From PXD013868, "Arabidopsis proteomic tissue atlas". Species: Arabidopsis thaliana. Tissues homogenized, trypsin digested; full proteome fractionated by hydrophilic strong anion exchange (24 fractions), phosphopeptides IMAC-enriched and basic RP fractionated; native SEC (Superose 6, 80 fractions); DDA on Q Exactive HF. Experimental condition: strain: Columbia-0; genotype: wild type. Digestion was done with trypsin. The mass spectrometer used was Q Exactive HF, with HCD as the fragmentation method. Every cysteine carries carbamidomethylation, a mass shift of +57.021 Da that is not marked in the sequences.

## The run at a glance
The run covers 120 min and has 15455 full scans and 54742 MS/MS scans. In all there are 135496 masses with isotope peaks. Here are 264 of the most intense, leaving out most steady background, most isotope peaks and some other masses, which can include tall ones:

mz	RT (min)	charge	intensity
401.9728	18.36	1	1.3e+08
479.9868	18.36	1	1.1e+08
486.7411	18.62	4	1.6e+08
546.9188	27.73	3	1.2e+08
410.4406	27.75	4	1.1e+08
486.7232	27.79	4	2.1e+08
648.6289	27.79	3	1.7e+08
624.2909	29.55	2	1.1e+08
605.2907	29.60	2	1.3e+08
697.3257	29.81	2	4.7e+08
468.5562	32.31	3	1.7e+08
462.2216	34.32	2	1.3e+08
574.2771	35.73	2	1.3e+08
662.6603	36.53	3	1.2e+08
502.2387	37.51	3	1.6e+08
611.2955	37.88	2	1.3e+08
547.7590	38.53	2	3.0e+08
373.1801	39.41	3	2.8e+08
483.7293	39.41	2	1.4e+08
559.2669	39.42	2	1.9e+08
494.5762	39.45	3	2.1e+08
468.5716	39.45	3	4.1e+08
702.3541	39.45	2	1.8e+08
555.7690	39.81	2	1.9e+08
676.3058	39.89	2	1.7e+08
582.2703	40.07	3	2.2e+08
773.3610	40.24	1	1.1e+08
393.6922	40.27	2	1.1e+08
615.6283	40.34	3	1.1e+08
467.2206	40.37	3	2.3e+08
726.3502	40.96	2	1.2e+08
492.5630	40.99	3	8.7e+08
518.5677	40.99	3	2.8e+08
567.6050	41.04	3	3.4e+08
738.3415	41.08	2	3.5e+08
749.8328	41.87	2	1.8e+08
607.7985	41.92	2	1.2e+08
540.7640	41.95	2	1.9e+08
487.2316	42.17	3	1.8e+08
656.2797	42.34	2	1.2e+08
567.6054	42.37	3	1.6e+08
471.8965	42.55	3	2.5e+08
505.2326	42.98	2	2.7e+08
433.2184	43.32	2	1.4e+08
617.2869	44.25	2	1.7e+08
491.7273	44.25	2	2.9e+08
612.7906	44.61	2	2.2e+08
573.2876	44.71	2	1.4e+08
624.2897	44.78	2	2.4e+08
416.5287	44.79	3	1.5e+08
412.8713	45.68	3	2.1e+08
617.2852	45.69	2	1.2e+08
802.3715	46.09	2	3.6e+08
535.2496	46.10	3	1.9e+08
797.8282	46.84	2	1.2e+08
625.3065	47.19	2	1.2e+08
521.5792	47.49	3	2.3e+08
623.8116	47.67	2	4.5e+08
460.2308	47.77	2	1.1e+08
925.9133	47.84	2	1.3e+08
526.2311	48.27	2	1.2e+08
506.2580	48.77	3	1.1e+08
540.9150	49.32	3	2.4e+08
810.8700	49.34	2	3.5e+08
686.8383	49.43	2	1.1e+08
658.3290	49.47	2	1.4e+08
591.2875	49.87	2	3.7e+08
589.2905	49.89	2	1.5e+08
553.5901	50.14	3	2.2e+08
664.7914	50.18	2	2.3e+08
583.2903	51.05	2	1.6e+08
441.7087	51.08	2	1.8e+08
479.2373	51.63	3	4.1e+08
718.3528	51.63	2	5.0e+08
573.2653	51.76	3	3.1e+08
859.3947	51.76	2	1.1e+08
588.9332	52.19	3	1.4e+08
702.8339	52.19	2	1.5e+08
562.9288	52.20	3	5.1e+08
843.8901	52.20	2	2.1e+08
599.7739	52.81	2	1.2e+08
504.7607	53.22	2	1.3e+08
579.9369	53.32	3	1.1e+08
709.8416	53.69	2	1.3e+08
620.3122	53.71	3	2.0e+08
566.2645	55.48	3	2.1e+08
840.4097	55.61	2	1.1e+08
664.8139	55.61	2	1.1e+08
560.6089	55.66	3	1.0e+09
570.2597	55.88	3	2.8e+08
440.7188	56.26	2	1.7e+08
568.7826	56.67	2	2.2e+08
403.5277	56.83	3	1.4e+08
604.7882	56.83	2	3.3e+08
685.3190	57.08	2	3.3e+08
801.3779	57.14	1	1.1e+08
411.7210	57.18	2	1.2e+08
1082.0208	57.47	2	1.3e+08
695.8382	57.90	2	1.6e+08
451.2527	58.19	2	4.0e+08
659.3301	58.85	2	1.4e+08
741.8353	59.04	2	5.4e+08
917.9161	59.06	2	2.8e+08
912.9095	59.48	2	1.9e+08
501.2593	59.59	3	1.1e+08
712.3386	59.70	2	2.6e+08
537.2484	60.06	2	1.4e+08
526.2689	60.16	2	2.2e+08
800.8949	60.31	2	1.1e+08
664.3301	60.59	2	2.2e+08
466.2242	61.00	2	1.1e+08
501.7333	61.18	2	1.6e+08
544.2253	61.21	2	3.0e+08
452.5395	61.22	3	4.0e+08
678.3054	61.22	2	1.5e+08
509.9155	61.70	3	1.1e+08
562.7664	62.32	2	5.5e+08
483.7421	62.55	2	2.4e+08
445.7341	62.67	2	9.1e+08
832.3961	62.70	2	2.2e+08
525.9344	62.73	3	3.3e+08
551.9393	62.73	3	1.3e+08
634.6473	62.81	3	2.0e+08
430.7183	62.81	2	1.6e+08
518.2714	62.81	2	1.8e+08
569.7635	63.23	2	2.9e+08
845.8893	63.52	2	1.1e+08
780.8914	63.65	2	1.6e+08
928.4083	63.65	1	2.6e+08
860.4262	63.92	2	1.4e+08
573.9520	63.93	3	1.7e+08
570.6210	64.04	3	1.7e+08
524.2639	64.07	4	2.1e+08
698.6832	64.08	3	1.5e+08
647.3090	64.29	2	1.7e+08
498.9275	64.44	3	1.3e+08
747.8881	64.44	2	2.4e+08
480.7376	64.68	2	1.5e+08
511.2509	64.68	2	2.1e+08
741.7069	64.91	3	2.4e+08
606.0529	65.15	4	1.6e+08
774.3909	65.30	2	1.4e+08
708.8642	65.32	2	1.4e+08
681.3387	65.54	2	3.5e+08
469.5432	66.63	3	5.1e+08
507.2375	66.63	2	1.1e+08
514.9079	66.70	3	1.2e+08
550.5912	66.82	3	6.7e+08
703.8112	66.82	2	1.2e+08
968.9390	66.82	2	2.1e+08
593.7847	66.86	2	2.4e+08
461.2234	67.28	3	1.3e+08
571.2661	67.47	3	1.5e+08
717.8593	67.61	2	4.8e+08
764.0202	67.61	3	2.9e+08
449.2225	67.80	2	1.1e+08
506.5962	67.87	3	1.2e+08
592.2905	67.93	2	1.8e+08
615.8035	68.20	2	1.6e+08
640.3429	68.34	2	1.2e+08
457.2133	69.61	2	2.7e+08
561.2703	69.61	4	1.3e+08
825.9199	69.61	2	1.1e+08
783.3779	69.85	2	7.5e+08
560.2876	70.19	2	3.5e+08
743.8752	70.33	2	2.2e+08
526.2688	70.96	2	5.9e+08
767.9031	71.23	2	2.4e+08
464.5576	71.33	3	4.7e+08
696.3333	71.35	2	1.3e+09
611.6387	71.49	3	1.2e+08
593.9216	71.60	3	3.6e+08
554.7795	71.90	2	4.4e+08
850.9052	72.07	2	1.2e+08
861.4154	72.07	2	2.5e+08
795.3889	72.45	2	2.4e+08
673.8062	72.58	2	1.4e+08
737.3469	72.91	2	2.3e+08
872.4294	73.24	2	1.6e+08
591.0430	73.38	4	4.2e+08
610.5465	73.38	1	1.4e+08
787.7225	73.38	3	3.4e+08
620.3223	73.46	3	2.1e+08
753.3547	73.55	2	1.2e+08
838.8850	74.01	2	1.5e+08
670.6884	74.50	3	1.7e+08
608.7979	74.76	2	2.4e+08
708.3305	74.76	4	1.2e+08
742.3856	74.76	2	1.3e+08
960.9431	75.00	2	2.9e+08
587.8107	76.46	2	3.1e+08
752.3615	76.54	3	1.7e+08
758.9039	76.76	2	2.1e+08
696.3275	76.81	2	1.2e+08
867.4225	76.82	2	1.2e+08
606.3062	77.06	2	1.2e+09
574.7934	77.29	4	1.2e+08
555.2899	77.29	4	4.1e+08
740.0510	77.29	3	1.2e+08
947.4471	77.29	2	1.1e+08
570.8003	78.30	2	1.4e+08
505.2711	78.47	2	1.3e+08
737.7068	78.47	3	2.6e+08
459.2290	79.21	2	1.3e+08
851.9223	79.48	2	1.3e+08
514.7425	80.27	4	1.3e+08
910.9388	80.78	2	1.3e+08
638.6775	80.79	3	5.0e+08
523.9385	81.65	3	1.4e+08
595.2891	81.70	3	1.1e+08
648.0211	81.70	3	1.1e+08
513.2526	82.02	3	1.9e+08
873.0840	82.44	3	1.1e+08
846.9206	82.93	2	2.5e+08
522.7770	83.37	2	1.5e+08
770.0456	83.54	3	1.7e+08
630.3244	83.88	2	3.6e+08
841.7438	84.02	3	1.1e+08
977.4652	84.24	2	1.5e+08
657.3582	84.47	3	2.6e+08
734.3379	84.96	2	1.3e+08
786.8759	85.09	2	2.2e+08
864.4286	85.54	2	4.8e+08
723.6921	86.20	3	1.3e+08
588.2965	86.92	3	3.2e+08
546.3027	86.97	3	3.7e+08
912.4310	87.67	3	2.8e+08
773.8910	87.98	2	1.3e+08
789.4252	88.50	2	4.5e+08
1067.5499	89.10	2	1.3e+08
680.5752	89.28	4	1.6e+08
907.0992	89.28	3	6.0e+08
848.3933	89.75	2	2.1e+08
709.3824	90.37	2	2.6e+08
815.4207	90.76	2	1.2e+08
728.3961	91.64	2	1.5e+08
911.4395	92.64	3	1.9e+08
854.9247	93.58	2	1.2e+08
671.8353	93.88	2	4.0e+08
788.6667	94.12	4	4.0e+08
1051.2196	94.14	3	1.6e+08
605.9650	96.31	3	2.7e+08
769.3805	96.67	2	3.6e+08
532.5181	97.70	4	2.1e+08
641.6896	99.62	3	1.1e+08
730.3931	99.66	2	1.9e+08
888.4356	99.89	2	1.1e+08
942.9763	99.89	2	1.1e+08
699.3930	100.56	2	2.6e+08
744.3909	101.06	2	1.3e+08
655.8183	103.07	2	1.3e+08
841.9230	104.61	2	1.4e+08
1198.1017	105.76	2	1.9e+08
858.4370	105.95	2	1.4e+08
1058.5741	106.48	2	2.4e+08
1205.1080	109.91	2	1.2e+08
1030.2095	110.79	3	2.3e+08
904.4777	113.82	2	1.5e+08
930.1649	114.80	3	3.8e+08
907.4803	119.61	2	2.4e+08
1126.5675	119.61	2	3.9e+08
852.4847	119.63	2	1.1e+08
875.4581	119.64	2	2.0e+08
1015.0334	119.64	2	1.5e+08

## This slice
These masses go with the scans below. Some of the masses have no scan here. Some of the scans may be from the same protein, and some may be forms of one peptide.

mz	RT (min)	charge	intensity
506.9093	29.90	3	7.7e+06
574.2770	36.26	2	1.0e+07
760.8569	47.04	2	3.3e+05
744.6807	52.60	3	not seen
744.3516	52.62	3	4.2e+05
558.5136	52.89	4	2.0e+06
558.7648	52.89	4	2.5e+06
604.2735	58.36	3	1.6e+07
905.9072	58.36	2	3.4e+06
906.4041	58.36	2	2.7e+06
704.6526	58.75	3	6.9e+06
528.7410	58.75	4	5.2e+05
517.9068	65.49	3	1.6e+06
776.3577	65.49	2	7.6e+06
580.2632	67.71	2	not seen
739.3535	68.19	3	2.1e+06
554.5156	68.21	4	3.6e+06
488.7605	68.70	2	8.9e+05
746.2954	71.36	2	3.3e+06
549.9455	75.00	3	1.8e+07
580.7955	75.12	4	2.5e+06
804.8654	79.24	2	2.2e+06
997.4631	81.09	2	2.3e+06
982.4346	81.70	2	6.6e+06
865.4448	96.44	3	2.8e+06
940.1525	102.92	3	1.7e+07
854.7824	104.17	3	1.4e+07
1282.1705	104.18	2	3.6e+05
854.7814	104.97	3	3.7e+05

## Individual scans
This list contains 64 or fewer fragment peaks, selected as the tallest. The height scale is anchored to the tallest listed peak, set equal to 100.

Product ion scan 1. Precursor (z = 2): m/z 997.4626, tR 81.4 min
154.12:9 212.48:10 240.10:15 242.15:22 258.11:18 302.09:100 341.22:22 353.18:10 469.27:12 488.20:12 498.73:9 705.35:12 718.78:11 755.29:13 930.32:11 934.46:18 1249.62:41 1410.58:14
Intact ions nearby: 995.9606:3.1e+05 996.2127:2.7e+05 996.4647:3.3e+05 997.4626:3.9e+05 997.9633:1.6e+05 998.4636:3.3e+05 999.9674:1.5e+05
Possible sequences:
- EQLGSDDPAFTQAADAMVK (prob. 0.60)
From: Probable UDP-arabinopyranose mutase 5 (RGP5, Q9FFD2), if the peptide is right
Matched peaks: 240.10 b2-H2O, 258.11 b2, 353.18 b3-H2O, 705.35 y7, 934.46 y9, 1249.62 y12

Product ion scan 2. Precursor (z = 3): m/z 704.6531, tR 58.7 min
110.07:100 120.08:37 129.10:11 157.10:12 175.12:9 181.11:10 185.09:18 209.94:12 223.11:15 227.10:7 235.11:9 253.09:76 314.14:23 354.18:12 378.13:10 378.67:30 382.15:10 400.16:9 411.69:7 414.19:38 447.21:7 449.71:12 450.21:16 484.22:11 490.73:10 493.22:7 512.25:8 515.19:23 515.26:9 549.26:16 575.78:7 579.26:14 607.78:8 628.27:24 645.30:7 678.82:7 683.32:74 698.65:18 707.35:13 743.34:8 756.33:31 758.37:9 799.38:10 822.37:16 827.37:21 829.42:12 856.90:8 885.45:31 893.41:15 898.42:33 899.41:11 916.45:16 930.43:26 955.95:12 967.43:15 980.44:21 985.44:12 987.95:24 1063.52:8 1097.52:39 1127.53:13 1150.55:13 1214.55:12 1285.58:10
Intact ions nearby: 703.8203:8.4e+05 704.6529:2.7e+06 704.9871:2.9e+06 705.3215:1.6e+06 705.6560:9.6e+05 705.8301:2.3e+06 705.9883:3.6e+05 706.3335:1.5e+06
Possible sequences:
- HDFDLQAASFSADKEQM[Oxidation]R (prob. 0.99)
From: Beta-ureidopropionase (PYD3, Q8H183)
Matched peaks: 110.07 imm(H), 120.08 imm(F), 175.12 y1, 235.11 int SF, 253.09 b2, 354.18 y5^2, 378.13 int DFD, 378.67 b6^2, 382.15 b3-H2O, 400.16 b3, 411.69 y6^2, 414.19 b7^2, 447.21 y7^2, 449.71 b8^2, 450.21 y3, 484.22 b9-H2O^2, 490.73 y8^2, 493.22 b9^2, 515.19 b4, 515.26 y4-CH4SO, 575.78 y10-CH4SO^2, 579.26 y4, 607.78 y10^2, 628.27 b5, 678.82 y12^2, 683.32 precursor-CH4SO^3, 698.65 precursor-H2O^3, 707.35 y5, 756.33 b6, 758.37 y6-CH4SO, 799.38 y14^2, 822.37 y6, 827.37 b7, 829.42 y7-CH4SO, 856.90 y15^2, 893.41 y7, 916.45 y8-CH4SO, 930.43 y16^2, 955.95 y17-CH4SO^2, 967.43 b9-H2O, 980.44 y8, 985.44 b9, 987.95 y17^2, 1063.52 y9-CH4SO, 1127.53 y9, 1150.55 y10-CH4SO, 1214.55 y10, 1285.58 y11

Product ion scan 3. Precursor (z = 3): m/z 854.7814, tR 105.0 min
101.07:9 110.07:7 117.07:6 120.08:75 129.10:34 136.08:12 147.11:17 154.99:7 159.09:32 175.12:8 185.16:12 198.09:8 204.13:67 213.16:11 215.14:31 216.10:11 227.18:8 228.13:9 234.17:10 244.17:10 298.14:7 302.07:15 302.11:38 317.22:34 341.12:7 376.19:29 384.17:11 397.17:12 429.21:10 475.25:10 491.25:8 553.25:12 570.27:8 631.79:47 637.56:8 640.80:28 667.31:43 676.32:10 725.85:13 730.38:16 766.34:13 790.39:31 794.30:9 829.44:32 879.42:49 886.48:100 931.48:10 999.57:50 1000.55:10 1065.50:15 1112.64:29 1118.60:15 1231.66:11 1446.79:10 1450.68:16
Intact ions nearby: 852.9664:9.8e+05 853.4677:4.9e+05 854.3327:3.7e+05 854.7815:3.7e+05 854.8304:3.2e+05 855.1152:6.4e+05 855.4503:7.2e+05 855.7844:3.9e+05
Possible sequences:
- DIDHGEVLWNTAVIIGNNGNIIGK (prob. 0.99)
From: Beta-ureidopropionase (PYD3, Q8H183)
Matched peaks: 110.07 imm(H), 129.10 y1-H2O, 147.11 y1, 159.09 imm(W), 185.16 int VL-CO, 198.09 int NT-H2O, 204.13 y2, 213.16 int VL, 216.10 int NT, 227.18 int II, 228.13 int NI, 317.22 y3, 631.79 b11-H2O^2, 640.80 b11^2, 667.31 b12-H2O^2, 676.32 b12^2, 725.85 b13^2, 766.34 b7, 829.44 y8, 879.42 b8, 886.48 y9, 999.57 y10, 1065.50 b9, 1112.64 y11, 1450.68 b13

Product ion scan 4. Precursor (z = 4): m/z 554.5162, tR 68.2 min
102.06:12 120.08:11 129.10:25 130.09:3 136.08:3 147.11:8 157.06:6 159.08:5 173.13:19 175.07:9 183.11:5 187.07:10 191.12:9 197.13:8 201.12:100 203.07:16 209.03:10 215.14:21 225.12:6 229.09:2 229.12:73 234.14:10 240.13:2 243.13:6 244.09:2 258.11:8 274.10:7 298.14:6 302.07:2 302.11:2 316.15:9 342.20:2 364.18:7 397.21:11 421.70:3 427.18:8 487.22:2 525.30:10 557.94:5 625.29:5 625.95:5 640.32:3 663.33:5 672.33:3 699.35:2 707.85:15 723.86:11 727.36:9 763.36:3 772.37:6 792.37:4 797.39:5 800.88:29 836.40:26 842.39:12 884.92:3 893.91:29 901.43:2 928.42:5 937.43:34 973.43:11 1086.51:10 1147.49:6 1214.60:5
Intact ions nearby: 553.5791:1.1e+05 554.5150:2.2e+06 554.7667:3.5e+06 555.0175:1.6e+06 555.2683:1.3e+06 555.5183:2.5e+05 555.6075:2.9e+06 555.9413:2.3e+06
Possible sequences:
- VELSDAGEAEKLMDSDKYSK (prob. 0.99)
From: Glycine cleavage system H protein 2, mitochondrial (GDH2, O82179)
Matched peaks: 102.06 imm(E), 129.10 y1-H2O, 130.09 y1-NH3, 136.08 imm(Y), 147.11 y1, 159.08 int DA-CO, 175.07 int SD-CO, 187.07 int DA, 201.12 a2, 203.07 int SD, 215.14 int EL-CO, 225.12 int EL-H2O, 229.12 b2, 234.14 y2, 243.13 int EL, 244.09 int DAG, 258.11 int AGE, 274.10 int SDA, 298.14 int LSD-H2O, 316.15 int LSD, 342.20 b3, 364.18 y6^2, 397.21 y3, 421.70 y7^2, 487.22 y8^2, 525.30 y4, 557.94 y15^3, 625.29 y17^3, 663.33 y11-H2O^2, 707.85 y12^2, 727.36 y6, 763.36 y13-H2O^2, 772.37 y13^2, 792.37 y14-NH3^2, 800.88 y14^2, 836.40 y15^2, 842.39 y7, 884.92 y16-H2O^2, 893.91 y16^2, 928.42 y17-H2O^2, 937.43 y17^2, 973.43 y8, 1086.51 y9, 1214.60 y10

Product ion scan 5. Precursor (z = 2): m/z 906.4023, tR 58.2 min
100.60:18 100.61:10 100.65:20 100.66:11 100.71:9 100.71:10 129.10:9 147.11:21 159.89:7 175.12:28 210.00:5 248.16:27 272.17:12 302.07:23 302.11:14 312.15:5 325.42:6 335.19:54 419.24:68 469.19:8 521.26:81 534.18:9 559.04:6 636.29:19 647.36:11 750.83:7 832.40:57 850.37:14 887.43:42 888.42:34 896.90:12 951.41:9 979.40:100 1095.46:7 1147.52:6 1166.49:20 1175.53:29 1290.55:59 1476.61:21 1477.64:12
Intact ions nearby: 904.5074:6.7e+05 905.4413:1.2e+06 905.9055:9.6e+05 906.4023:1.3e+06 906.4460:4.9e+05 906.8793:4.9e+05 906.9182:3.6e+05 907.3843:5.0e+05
Possible sequences:
- RWCEFAEPVDGESTK selected as M+1 (prob. 0.99)
From: Beta-ureidopropionase (PYD3, Q8H183)
Matched peaks: 129.10 y1-H2O, 147.11 y1, 248.16 y2, 335.19 y3, 521.26 y5, 636.29 y6, 832.40 y8, 850.37 b6, 896.90 precursor-H2O^2, 951.41 a7, 979.40 b7, 1175.53 b9, 1290.55 b10, 1476.61 b12

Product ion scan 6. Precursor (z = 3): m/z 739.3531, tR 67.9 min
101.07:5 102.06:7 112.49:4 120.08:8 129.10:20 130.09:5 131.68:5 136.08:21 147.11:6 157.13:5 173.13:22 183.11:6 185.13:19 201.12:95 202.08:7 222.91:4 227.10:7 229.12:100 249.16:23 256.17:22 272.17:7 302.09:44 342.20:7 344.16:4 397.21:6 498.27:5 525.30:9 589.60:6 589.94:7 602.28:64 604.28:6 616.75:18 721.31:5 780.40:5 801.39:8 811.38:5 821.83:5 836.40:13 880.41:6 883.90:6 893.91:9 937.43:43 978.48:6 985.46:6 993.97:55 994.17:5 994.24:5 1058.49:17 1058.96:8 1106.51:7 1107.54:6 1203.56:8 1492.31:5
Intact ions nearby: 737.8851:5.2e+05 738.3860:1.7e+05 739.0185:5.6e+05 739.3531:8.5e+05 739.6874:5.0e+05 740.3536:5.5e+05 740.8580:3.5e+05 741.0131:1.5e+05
Possible sequences:
- VELSDAGEAEKLMDSDKYSK selected as M+1 (prob. 0.90)
From: Glycine cleavage system H protein 2, mitochondrial (GDH2, O82179)
Matched peaks: 102.06 imm(E), 129.10 y1-H2O, 130.09 y1-NH3, 136.08 imm(Y), 147.11 y1, 201.12 a2, 229.12 b2, 342.20 b3, 397.21 y3, 525.30 y4, 836.40 y15^2, 893.91 y16^2, 937.43 y17^2, 985.46 y18-NH3^2, 993.97 y18^2, 1058.49 y19^2

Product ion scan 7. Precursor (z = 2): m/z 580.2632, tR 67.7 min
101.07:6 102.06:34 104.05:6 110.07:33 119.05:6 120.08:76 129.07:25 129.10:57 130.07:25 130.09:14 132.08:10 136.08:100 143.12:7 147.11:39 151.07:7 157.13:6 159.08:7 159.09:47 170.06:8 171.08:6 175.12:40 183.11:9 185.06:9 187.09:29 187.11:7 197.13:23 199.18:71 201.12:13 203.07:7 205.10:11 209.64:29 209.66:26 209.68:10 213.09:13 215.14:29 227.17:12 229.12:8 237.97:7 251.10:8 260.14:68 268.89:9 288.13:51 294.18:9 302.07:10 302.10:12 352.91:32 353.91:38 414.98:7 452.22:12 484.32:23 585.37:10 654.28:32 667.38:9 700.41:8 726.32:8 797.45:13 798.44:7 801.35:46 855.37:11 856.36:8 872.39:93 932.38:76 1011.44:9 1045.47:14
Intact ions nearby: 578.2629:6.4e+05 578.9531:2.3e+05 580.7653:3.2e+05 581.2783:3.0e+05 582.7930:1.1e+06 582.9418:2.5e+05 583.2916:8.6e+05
Possible sequences:
- TWAFSDGGYR (prob. 0.99)
From: Mannan endo-1,4-beta-mannosidase 7 (MAN7, Q9FJZ3)
Matched peaks: 120.08 imm(F), 136.08 imm(Y), 159.09 imm(W), 175.12 y1, 260.14 a2, 288.13 b2, 452.22 y4, 654.28 y6, 801.35 y7, 872.39 y8

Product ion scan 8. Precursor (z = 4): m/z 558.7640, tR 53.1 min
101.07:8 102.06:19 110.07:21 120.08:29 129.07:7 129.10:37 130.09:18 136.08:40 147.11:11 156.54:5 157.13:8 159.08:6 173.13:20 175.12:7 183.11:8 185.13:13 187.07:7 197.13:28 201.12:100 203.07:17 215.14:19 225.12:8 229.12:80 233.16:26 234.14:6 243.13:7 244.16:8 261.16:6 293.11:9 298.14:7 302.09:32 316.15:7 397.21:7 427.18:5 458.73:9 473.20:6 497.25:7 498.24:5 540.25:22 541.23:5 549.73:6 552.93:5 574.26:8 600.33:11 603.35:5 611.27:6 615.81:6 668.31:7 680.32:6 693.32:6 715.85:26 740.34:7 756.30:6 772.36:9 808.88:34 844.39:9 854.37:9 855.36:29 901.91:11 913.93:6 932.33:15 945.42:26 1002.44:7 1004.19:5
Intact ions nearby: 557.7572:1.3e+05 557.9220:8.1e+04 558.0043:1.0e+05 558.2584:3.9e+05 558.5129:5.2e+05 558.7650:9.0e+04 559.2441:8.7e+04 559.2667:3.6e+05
Possible sequences:
- VELSDAGEAEKLM[Oxidation]DSDKYSK selected as M+1 (prob. 0.99)
From: Glycine cleavage system H protein 2, mitochondrial (GDH2, O82179)
Matched peaks: 101.07 int AG-CO, 102.06 imm(E), 129.07 int AG, 129.10 y1-H2O, 130.09 y1-NH3, 136.08 imm(Y), 147.11 y1, 159.08 int DA-CO, 187.07 int DA, 201.12 a2, 203.07 int SD, 215.14 int EL-CO, 225.12 int EL-H2O, 229.12 b2, 234.14 y2, 243.13 int EL, 298.14 int LSD-H2O, 316.15 int LSD, 397.21 y3, 668.31 y18^3, 680.32 y11^2, 715.85 y12^2, 808.88 y14^2, 844.39 y15^2, 901.91 y16^2, 945.42 y17^2

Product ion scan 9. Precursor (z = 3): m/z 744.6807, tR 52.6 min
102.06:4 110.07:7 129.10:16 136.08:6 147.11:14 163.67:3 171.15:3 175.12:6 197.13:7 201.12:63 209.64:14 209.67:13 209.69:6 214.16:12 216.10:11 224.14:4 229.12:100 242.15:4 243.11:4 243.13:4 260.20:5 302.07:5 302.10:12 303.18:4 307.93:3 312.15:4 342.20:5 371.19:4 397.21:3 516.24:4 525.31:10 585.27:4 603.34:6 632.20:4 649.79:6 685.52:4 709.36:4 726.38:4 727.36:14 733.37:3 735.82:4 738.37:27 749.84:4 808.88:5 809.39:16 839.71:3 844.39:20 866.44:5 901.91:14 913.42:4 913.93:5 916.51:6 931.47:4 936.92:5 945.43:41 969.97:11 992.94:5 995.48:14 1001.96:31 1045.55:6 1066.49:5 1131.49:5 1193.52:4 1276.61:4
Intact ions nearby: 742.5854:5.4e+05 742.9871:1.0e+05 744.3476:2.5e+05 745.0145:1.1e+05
Possible sequences:
- VELSDAGEAEKLM[Oxidation]DSDKYSK selected as M+1 (prob. 0.99)
From: Glycine cleavage system H protein 2, mitochondrial (GDH2, O82179)
Matched peaks: 102.06 imm(E), 129.10 y1-H2O, 136.08 imm(Y), 147.11 y1, 201.12 a2, 229.12 b2, 243.13 int EL, 312.15 y5-NH3^2, 342.20 b3, 397.21 y3, 525.31 y4, 709.36 y6-H2O, 727.36 y6, 808.88 y14^2, 844.39 y15^2, 901.91 y16^2, 913.42 y17-CH4SO^2, 913.93 y17-CH4SO^2 iso1, 936.92 y17-NH3^2, 945.43 y17^2, 969.97 y18-CH4SO^2, 1001.96 y18^2, 1066.49 y19^2

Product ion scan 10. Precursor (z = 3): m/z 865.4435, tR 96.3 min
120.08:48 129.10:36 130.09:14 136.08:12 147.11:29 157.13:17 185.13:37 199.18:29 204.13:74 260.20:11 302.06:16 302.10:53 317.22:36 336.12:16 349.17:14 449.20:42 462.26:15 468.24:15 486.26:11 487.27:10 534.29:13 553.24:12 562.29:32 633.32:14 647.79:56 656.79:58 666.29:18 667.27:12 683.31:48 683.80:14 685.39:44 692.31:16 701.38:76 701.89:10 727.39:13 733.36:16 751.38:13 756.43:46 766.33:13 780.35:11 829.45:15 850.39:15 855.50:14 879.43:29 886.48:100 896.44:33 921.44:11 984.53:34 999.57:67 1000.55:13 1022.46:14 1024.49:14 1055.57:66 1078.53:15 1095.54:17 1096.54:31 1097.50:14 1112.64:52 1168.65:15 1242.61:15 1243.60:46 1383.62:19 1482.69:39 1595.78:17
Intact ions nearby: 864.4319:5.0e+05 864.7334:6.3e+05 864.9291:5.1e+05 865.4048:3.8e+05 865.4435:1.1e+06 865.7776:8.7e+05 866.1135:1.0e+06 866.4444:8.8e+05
Compared with scan 3, this peptide measures about 31.99 Da heavier. Shared peaks include that scan's b8, y1, y2, y3, y8, y9, y10 and y11. Shifted by that mass, divided by the ion's charge: scan 3's b9 to 1097.50, b11^2 to 656.79, b12^2 to 692.31, b13 to 1482.69.
Possible sequences:
- DIDHGEVLW[Dioxidation]NTAVIIGNNGNIIGK (prob. 0.90)
From: Beta-ureidopropionase (PYD3, Q8H183)
Matched peaks: 129.10 y1-H2O, 130.09 y1-NH3, 147.11 y1, 204.13 y2, 317.22 y3, 647.79 b11-H2O^2, 656.79 b11^2, 667.27 b6, 683.31 b12-H2O^2, 683.80 b12-NH3^2, 692.31 b12^2, 766.33 b7, 829.45 y8, 879.43 b8, 886.48 y9, 999.57 y10, 1097.50 b9, 1112.64 y11, 1383.62 b12, 1482.69 b13, 1595.78 b14

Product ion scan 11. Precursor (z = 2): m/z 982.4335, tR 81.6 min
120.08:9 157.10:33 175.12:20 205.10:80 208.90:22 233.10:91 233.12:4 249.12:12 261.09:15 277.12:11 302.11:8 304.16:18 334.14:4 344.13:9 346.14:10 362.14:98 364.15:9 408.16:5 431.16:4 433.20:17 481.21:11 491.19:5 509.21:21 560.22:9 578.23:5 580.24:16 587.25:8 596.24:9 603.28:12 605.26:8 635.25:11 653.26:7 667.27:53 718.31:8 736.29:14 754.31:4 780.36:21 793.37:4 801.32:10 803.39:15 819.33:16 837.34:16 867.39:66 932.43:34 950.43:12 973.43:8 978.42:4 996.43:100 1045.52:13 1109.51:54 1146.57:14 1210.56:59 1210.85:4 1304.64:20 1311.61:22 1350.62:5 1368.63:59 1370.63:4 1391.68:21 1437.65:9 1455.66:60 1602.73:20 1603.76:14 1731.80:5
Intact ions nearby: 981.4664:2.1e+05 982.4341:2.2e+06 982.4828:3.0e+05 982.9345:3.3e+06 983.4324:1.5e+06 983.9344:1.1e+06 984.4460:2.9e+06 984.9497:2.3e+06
Possible sequences:
- TMEFSGTTIESLSM[Oxidation]EER (prob. 0.99)
From: 3-isopropylmalate dehydratase large subunit, chloroplastic (IIL1, Q94AR8)
Matched peaks: 120.08 imm(F), 175.12 y1, 205.10 a2, 233.10 b2, 249.12 int EF-CO, 261.09 int ME, 277.12 int EF, 304.16 y2, 334.14 a3, 344.13 b3-H2O, 346.14 int EFS-H2O, 362.14 b3, 364.15 int EFS, 408.16 int MEF, 433.20 y3, 481.21 a4, 491.19 b4-H2O, 509.21 b4, 578.23 b5-H2O, 580.24 y4, 596.24 b5, 603.28 y5-CH4SO, 635.25 b6-H2O, 653.26 b6, 667.27 y5, 736.29 b7-H2O, 754.31 b7, 780.36 y6, 803.39 y7-CH4SO, 837.34 b8-H2O, 867.39 y7, 932.43 y8-CH4SO, 950.43 b9-H2O, 973.43 precursor-H2O^2, 978.42 y8-H2O, 996.43 y8, 1045.52 y9-CH4SO, 1109.51 y9, 1146.57 y10-CH4SO, 1210.56 y10, 1311.61 y11, 1350.62 y12-H2O, 1368.63 y12, 1437.65 y13-H2O, 1455.66 y13, 1602.73 y14

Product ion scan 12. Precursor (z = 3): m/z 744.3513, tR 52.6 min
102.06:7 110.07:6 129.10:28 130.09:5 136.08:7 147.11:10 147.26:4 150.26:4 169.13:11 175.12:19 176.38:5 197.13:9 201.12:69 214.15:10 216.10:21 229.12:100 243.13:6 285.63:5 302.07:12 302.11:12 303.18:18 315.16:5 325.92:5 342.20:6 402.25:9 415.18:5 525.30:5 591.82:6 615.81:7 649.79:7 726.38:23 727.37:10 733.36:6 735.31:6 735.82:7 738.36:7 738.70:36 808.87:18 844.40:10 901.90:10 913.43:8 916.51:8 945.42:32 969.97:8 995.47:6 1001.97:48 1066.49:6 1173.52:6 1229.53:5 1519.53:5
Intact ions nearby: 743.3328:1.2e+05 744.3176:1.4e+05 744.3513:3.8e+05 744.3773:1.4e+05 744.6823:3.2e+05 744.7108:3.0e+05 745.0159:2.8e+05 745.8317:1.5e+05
Relative to scan 4, this peptide measures about 16.00 Da heavier. The peaks in common include that scan's b2, b3, y1, y4 and y6. Moved by the same mass, divided by the ion's charge: scan 4's y14^2 to 808.87, y15^2 to 844.40, y16^2 to 901.90, y17^2 to 945.42.
Possible sequences:
- VELSDAGEAEKLM[Oxidation]DSDKYSK (prob. 0.99)
From: Glycine cleavage system H protein 2, mitochondrial (GDH2, O82179)
Matched peaks: 102.06 imm(E), 129.10 y1-H2O, 130.09 y1-NH3, 136.08 imm(Y), 147.11 y1, 201.12 a2, 229.12 b2, 243.13 int EL, 342.20 b3, 525.30 y4, 615.81 y10^2, 727.37 y6, 808.87 y14^2, 844.40 y15^2, 901.90 y16^2, 913.43 y17-CH4SO^2, 945.42 y17^2, 969.97 y18-CH4SO^2, 1001.97 y18^2, 1066.49 y19^2

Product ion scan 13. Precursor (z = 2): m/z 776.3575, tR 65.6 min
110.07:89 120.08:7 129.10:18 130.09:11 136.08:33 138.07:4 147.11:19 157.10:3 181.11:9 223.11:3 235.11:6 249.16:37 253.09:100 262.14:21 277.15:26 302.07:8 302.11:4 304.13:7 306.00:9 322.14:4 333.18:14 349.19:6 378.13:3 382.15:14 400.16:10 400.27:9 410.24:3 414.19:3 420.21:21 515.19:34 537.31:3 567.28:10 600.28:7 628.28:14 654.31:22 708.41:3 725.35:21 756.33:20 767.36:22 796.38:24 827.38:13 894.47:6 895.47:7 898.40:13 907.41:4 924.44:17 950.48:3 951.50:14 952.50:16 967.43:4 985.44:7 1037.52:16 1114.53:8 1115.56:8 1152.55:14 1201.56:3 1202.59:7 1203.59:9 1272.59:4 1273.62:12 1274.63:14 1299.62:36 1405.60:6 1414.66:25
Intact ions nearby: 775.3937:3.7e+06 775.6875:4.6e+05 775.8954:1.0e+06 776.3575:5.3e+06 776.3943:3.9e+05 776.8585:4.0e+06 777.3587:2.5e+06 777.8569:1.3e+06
Relative to scan 2, this peptide measures about 560.24 Da lighter. Shared peaks include that scan's b2, b3, b4, b5, b6, b7, b7^2 and b9. Shifted by that mass: that scan's y5 to 147.11 (y1 here), y6 to 262.14 (y2 here), y7 to 333.18 (y3 here), y8 to 420.21 (y4 here), y9 to 567.28 (y5 here).
Possible sequences:
- HDFDLQAASFSADK (prob. 0.99)
From: Beta-ureidopropionase (PYD3, Q8H183)
Matched peaks: 110.07 imm(H), 120.08 imm(F), 129.10 y1-H2O, 130.09 y1-NH3, 147.11 y1, 235.11 int SF, 253.09 b2, 262.14 y2, 304.13 int SFS-H2O, 322.14 int SFS, 333.18 y3, 378.13 int DFD, 382.15 b3-H2O, 400.16 b3, 414.19 b7^2, 420.21 y4, 515.19 b4, 567.28 y5, 600.28 a5, 628.28 b5, 654.31 y6, 725.35 y7, 756.33 b6, 767.36 precursor-H2O^2, 796.38 y8, 827.38 b7, 898.40 b8, 907.41 y9-NH3, 924.44 y9, 967.43 b9-H2O, 985.44 b9, 1037.52 y10, 1152.55 y11, 1299.62 y12, 1405.60 b13, 1414.66 y13

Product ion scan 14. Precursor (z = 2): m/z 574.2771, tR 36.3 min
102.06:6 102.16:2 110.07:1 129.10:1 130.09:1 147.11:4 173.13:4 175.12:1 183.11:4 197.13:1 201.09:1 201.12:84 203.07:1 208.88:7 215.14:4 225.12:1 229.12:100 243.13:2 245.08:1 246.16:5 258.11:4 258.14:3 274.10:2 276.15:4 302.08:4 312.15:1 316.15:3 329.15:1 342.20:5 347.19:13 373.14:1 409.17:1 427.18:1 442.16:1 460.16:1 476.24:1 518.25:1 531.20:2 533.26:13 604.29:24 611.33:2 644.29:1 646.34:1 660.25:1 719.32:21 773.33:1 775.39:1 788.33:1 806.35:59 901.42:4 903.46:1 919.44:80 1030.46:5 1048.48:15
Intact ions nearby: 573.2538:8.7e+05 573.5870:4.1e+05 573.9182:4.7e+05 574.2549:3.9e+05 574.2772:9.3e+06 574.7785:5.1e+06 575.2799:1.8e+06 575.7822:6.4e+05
Relative to scan 4, the neutral mass is about 1067.50 Da lighter. Recurring here: that scan's b2, b3 and y1.
Possible sequences:
- VELSDAGEAEK (prob. 0.99)
From: Glycine cleavage system H protein 2, mitochondrial (GDH2, O82179)
Matched peaks: 102.06 imm(E), 129.10 y1-H2O, 130.09 y1-NH3, 147.11 y1, 201.12 a2, 203.07 int SD, 215.14 int EL-CO, 225.12 int EL-H2O, 229.12 b2, 243.13 int EL, 258.11 int AGE, 258.14 y2-H2O, 274.10 int SDA, 276.15 y2, 316.15 int LSD, 329.15 int AGEA, 342.20 b3, 347.19 y3, 373.14 int DAGE, 476.24 y4, 533.26 y5, 604.29 y6, 719.32 y7, 806.35 y8, 901.42 y9-H2O, 919.44 y9, 1030.46 y10-H2O, 1048.48 y10

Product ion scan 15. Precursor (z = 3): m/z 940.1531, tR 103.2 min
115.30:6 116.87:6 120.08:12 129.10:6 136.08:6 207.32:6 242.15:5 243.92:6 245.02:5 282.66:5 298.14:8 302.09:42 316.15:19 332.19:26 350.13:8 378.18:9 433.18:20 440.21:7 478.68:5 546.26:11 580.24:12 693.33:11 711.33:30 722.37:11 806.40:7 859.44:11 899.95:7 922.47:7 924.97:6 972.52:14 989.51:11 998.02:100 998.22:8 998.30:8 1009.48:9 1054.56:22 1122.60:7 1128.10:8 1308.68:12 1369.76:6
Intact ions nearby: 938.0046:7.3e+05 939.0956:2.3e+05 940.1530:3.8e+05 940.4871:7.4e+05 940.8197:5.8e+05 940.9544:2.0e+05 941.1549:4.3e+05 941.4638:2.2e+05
Possible sequences:
- ISDFTFIPVENGEGLQVLHYQVGQK (prob. 0.90)
From: Prolyl 4-hydroxylase 5 (P4H5, Q24JN5)
Matched peaks: 120.08 imm(F), 129.10 y1-H2O, 136.08 imm(Y), 242.15 int LQ, 298.14 b3-H2O, 316.15 b3, 332.19 y3, 350.13 int SDF, 440.21 int PVEN, 546.26 b5-H2O, 693.33 b6-H2O, 711.33 b6, 722.37 y6, 806.40 b7-H2O, 859.44 y7, 899.95 y16^2, 972.52 y8, 989.51 y18-NH3^2, 998.02 y18^2, 1054.56 y19^2, 1128.10 y20^2, 1369.76 y12

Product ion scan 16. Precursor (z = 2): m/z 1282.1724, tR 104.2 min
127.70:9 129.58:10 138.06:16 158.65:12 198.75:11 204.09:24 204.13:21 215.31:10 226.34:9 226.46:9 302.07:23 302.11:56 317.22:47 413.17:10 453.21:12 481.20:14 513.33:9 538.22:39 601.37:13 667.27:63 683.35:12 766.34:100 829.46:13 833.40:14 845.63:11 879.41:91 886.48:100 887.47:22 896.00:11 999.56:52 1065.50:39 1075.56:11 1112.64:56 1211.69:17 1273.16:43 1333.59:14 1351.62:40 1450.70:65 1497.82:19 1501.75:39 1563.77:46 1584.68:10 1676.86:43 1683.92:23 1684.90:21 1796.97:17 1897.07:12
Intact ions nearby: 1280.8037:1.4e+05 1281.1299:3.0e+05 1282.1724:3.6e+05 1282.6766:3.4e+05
Possible sequences:
- DIDHGEVLWNTAVIIGNNGNIIGK selected as M+1 (prob. 0.99)
From: Beta-ureidopropionase (PYD3, Q8H183)
Matched peaks: 204.13 y2, 317.22 y3, 453.21 a4, 481.20 b4, 538.22 b5, 601.37 y6, 667.27 b6, 766.34 b7, 829.46 y8, 879.41 b8, 886.48 y9, 999.56 y10, 1065.50 b9, 1112.64 y11, 1273.16 precursor-NH3^2, 1333.59 b12-H2O, 1351.62 b12, 1450.70 b13, 1497.82 y15, 1563.77 b14, 1676.86 b15, 1683.92 y16, 1796.97 y17

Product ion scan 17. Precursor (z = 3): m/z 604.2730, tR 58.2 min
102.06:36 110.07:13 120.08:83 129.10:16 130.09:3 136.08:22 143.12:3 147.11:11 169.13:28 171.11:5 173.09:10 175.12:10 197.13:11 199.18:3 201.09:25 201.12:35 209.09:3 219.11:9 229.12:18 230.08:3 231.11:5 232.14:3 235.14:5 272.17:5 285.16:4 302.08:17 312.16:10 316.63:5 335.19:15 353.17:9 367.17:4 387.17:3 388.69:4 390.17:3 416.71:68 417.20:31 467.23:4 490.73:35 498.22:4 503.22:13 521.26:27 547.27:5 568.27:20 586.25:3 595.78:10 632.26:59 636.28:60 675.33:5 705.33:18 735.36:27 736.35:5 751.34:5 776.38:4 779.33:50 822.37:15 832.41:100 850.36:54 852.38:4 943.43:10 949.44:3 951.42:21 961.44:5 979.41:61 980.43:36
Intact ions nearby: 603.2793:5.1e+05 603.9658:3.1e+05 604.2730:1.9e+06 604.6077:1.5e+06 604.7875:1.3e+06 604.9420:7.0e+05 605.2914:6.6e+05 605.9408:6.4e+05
Possible sequences:
- RWCEFAEPVDGESTK (prob. 0.99)
From: Beta-ureidopropionase (PYD3, Q8H183)
Matched peaks: 102.06 imm(E), 120.08 imm(F), 129.10 y1-H2O, 130.09 y1-NH3, 147.11 y1, 169.13 int PV-CO, 173.09 int AE-CO, 197.13 int PV, 201.09 int AE, 219.11 int FA, 312.16 int PVD, 316.63 b4^2, 335.19 y3, 390.17 b5^2, 416.71 y8^2, 498.22 int PVDGE, 503.22 b3, 521.26 y5, 632.26 b4, 636.28 y6, 735.36 y7, 751.34 a5, 779.33 b5, 822.37 a6, 832.41 y8, 850.36 b6, 943.43 y9-H2O, 951.42 a7, 961.44 y9, 979.41 b7

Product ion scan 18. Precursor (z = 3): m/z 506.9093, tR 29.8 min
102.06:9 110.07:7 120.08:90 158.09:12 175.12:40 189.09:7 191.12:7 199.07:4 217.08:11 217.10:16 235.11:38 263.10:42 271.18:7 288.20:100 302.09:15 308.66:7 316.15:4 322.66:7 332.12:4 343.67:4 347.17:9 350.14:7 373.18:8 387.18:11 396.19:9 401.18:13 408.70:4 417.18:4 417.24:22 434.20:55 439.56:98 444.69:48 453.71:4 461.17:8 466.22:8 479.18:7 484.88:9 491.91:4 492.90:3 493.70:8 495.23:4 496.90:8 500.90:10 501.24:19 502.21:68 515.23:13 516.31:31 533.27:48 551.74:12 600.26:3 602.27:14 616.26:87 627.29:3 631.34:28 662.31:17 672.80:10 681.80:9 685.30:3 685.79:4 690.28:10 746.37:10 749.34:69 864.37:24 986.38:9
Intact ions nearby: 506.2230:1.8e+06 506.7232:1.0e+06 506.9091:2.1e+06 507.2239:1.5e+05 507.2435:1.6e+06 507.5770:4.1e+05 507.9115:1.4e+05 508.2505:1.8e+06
Possible sequences:
- SDRREEDDVELR (prob. 0.99)
From: ABC transporter G family member 34 (ABCG34, Q7PC87)
Matched peaks: 102.06 imm(E), 158.09 y1-NH3, 175.12 y1, 271.18 y2-NH3, 288.20 y2, 322.66 b5^2, 387.18 b6^2, 417.24 y3, 439.56 y10^3, 444.69 b7^2, 493.70 b8-NH3^2, 500.90 precursor-H2O^3, 501.24 precursor-NH3^3, 502.21 b8^2, 516.31 y4, 551.74 b9^2, 616.26 b10^2, 627.29 b5-NH3, 631.34 y5, 672.80 b11^2, 746.37 y6, 986.38 b8-NH3
Probable co-eluting peptide: FDSEVSGDR/2 at m/z 506.22, with 263.10 b2, 347.17 y3, 350.14 b3, 434.20 y4, 479.18 b4, 533.27 y5, 662.31 y6, 749.34 y7, 864.37 y8

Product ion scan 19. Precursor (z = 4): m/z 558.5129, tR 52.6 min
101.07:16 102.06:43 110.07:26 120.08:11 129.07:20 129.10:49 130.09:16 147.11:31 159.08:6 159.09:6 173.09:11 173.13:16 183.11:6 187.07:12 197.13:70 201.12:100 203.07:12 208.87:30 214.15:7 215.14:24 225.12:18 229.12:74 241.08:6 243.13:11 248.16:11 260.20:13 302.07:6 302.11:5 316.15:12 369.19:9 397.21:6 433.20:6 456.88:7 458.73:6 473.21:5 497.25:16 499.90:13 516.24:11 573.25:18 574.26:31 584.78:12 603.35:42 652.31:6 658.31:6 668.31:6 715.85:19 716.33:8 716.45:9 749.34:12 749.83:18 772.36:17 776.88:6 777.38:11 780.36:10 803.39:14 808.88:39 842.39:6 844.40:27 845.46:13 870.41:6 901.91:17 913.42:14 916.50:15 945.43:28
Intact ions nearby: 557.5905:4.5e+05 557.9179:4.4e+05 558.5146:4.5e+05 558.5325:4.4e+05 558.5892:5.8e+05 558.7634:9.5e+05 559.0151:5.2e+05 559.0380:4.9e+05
The same neutral mass as scan 12, in a different charge state and at about the same time. Shared peaks include that scan's b2, y1, y14^2, y15^2, y16^2 and y17^2.
Possible sequences:
- VELSDAGEAEKLM[Oxidation]DSDKYSK (prob. 0.99)
From: Glycine cleavage system H protein 2, mitochondrial (GDH2, O82179)
Matched peaks: 102.06 imm(E), 129.10 y1-H2O, 130.09 y1-NH3, 147.11 y1, 201.12 a2, 229.12 b2, 316.15 int LSD, 397.21 y3, 473.21 y17^4, 668.31 y18^3, 715.85 y12^2, 776.88 y14-CH4SO^2, 780.36 y13^2, 808.88 y14^2, 842.39 y7, 844.40 y15^2, 901.91 y16^2, 913.42 y17-CH4SO^2, 945.43 y17^2

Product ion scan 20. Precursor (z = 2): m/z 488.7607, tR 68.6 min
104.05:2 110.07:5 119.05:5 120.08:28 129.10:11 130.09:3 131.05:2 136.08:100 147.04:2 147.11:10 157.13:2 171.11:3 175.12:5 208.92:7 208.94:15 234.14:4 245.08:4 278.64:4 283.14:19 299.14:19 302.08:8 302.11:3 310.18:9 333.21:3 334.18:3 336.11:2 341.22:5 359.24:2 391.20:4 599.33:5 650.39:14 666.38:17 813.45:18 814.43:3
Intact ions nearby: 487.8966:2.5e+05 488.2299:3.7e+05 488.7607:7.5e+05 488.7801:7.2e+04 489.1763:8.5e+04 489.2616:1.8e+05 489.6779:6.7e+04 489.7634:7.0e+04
Possible sequences:
- YFGYLVSK (prob. 0.85)
From: Probable UDP-arabinopyranose mutase 5 (RGP5, Q9FFD2)
Matched peaks: 120.08 imm(F), 129.10 y1-H2O, 130.09 y1-NH3, 136.08 imm(Y), 147.11 y1, 234.14 y2, 283.14 a2, 333.21 y3, 334.18 int GYL, 666.38 y6, 813.45 y7

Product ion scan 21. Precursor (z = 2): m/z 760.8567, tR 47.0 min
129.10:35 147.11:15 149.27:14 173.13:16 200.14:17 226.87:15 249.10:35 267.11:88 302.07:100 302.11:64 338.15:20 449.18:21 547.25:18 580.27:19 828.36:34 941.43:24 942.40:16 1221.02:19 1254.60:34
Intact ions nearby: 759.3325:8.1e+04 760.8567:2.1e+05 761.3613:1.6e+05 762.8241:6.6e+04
Possible sequences:
- EHAELLM[Oxidation]EYQNK (prob. 0.90)
From: Ferritin-3, chloroplastic (FER3, Q9LYN2)
Matched peaks: 129.10 y1-H2O, 147.11 y1, 249.10 b2-H2O, 267.11 b2, 338.15 b3, 449.18 b4-H2O, 580.27 b5, 828.36 y6, 941.43 y7, 1254.60 y10

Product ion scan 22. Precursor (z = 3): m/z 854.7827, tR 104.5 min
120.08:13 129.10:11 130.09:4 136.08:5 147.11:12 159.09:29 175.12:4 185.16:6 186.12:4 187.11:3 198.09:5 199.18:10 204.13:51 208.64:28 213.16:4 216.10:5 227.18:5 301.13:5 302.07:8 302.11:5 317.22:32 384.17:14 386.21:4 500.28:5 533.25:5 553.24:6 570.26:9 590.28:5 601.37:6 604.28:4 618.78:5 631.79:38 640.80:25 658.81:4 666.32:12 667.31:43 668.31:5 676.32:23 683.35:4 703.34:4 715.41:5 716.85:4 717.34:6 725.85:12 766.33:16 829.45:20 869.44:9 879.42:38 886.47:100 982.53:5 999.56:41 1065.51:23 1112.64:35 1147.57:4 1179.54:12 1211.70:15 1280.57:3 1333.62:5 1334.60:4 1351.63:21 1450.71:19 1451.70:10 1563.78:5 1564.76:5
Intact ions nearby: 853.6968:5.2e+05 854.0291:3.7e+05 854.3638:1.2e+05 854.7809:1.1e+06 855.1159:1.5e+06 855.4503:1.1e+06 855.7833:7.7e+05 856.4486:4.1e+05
The same precursor as scan 3. Recurring here: scan 3's b13^2, y1, y2, y3, y8, y9, y10 and y11.
Possible sequences:
- DIDHGEVLWNTAVIIGNNGNIIGK (prob. 0.99)
From: Beta-ureidopropionase (PYD3, Q8H183)
Matched peaks: 129.10 y1-H2O, 130.09 y1-NH3, 147.11 y1, 159.09 imm(W), 185.16 int VL-CO, 186.12 y2-H2O, 187.11 y2-NH3, 198.09 int NT-H2O, 199.18 int II-CO, 204.13 y2, 213.16 int VL, 216.10 int NT, 227.18 int II, 301.13 int WN, 317.22 y3, 500.28 y10^2, 533.25 b9^2, 590.28 b10^2, 601.37 y6, 631.79 b11-H2O^2, 640.80 b11^2, 667.31 b12-H2O^2, 676.32 b12^2, 715.41 y7, 716.85 b13-H2O^2, 717.34 b13-NH3^2, 725.85 b13^2, 766.33 b7, 829.45 y8, 869.44 y9-NH3, 879.42 b8, 886.47 y9, 982.53 y10-NH3, 999.56 y10, 1065.51 b9, 1112.64 y11, 1179.54 b10, 1211.70 y12, 1333.62 b12-H2O, 1334.60 b12-NH3, 1351.63 b12, 1563.78 b14

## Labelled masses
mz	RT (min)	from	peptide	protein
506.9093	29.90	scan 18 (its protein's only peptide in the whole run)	SDRREEDDVELR	ABCG34 (rests on one peptide)
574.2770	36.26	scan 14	VELSDAGEAEK	GDH2
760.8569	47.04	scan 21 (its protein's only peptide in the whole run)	EHAELLM[Oxidation]EYQNK	FER3 (rests on one peptide)
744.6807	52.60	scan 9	VELSDAGEAEKLM[Oxidation]DSDKYSK selected as M+1	GDH2
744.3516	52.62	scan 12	VELSDAGEAEKLM[Oxidation]DSDKYSK	GDH2
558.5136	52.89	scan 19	VELSDAGEAEKLM[Oxidation]DSDKYSK	GDH2
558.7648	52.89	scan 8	VELSDAGEAEKLM[Oxidation]DSDKYSK selected as M+1	GDH2
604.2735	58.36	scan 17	RWCEFAEPVDGESTK	PYD3
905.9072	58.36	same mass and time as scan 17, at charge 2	RWCEFAEPVDGESTK	PYD3
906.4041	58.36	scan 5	RWCEFAEPVDGESTK selected as M+1	PYD3
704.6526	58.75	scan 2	HDFDLQAASFSADKEQM[Oxidation]R	PYD3
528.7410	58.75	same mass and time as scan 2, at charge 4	HDFDLQAASFSADKEQM[Oxidation]R	PYD3
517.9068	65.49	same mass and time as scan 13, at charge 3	HDFDLQAASFSADK	PYD3
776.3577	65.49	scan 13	HDFDLQAASFSADK	PYD3
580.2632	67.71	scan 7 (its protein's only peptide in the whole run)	TWAFSDGGYR	MAN7 (rests on one peptide)
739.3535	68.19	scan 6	VELSDAGEAEKLMDSDKYSK selected as M+1	GDH2
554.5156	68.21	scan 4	VELSDAGEAEKLMDSDKYSK	GDH2
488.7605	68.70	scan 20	YFGYLVSK	RGP5
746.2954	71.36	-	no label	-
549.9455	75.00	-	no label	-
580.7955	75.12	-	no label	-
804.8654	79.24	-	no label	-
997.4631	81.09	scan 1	EQLGSDDPAFTQAADAMVK (uncertain)	RGP5, if the peptide is right
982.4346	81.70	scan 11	TMEFSGTTIESLSM[Oxidation]EER	IIL1
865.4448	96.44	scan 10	DIDHGEVLW[Dioxidation]NTAVIIGNNGNIIGK	PYD3
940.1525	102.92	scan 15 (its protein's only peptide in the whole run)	ISDFTFIPVENGEGLQVLHYQVGQK	P4H5 (rests on one peptide)
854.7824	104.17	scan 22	DIDHGEVLWNTAVIIGNNGNIIGK	PYD3
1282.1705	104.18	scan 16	DIDHGEVLWNTAVIIGNNGNIIGK selected as M+1	PYD3
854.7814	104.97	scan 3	DIDHGEVLWNTAVIIGNNGNIIGK	PYD3

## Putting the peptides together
- Scans 2, 3, 5, 10, 13, 16, 17 and 22: 4 peptides of Beta-ureidopropionase (PYD3, Q8H183). These scans cover residues 68-85, 151-165 and 186-209 of its 408 residues.
- Scans 4, 6, 8, 9, 12, 14 and 19: 2 peptides of Glycine cleavage system H protein 2, mitochondrial (GDH2, O82179). These scans cover residues 128-147 of its 156 residues.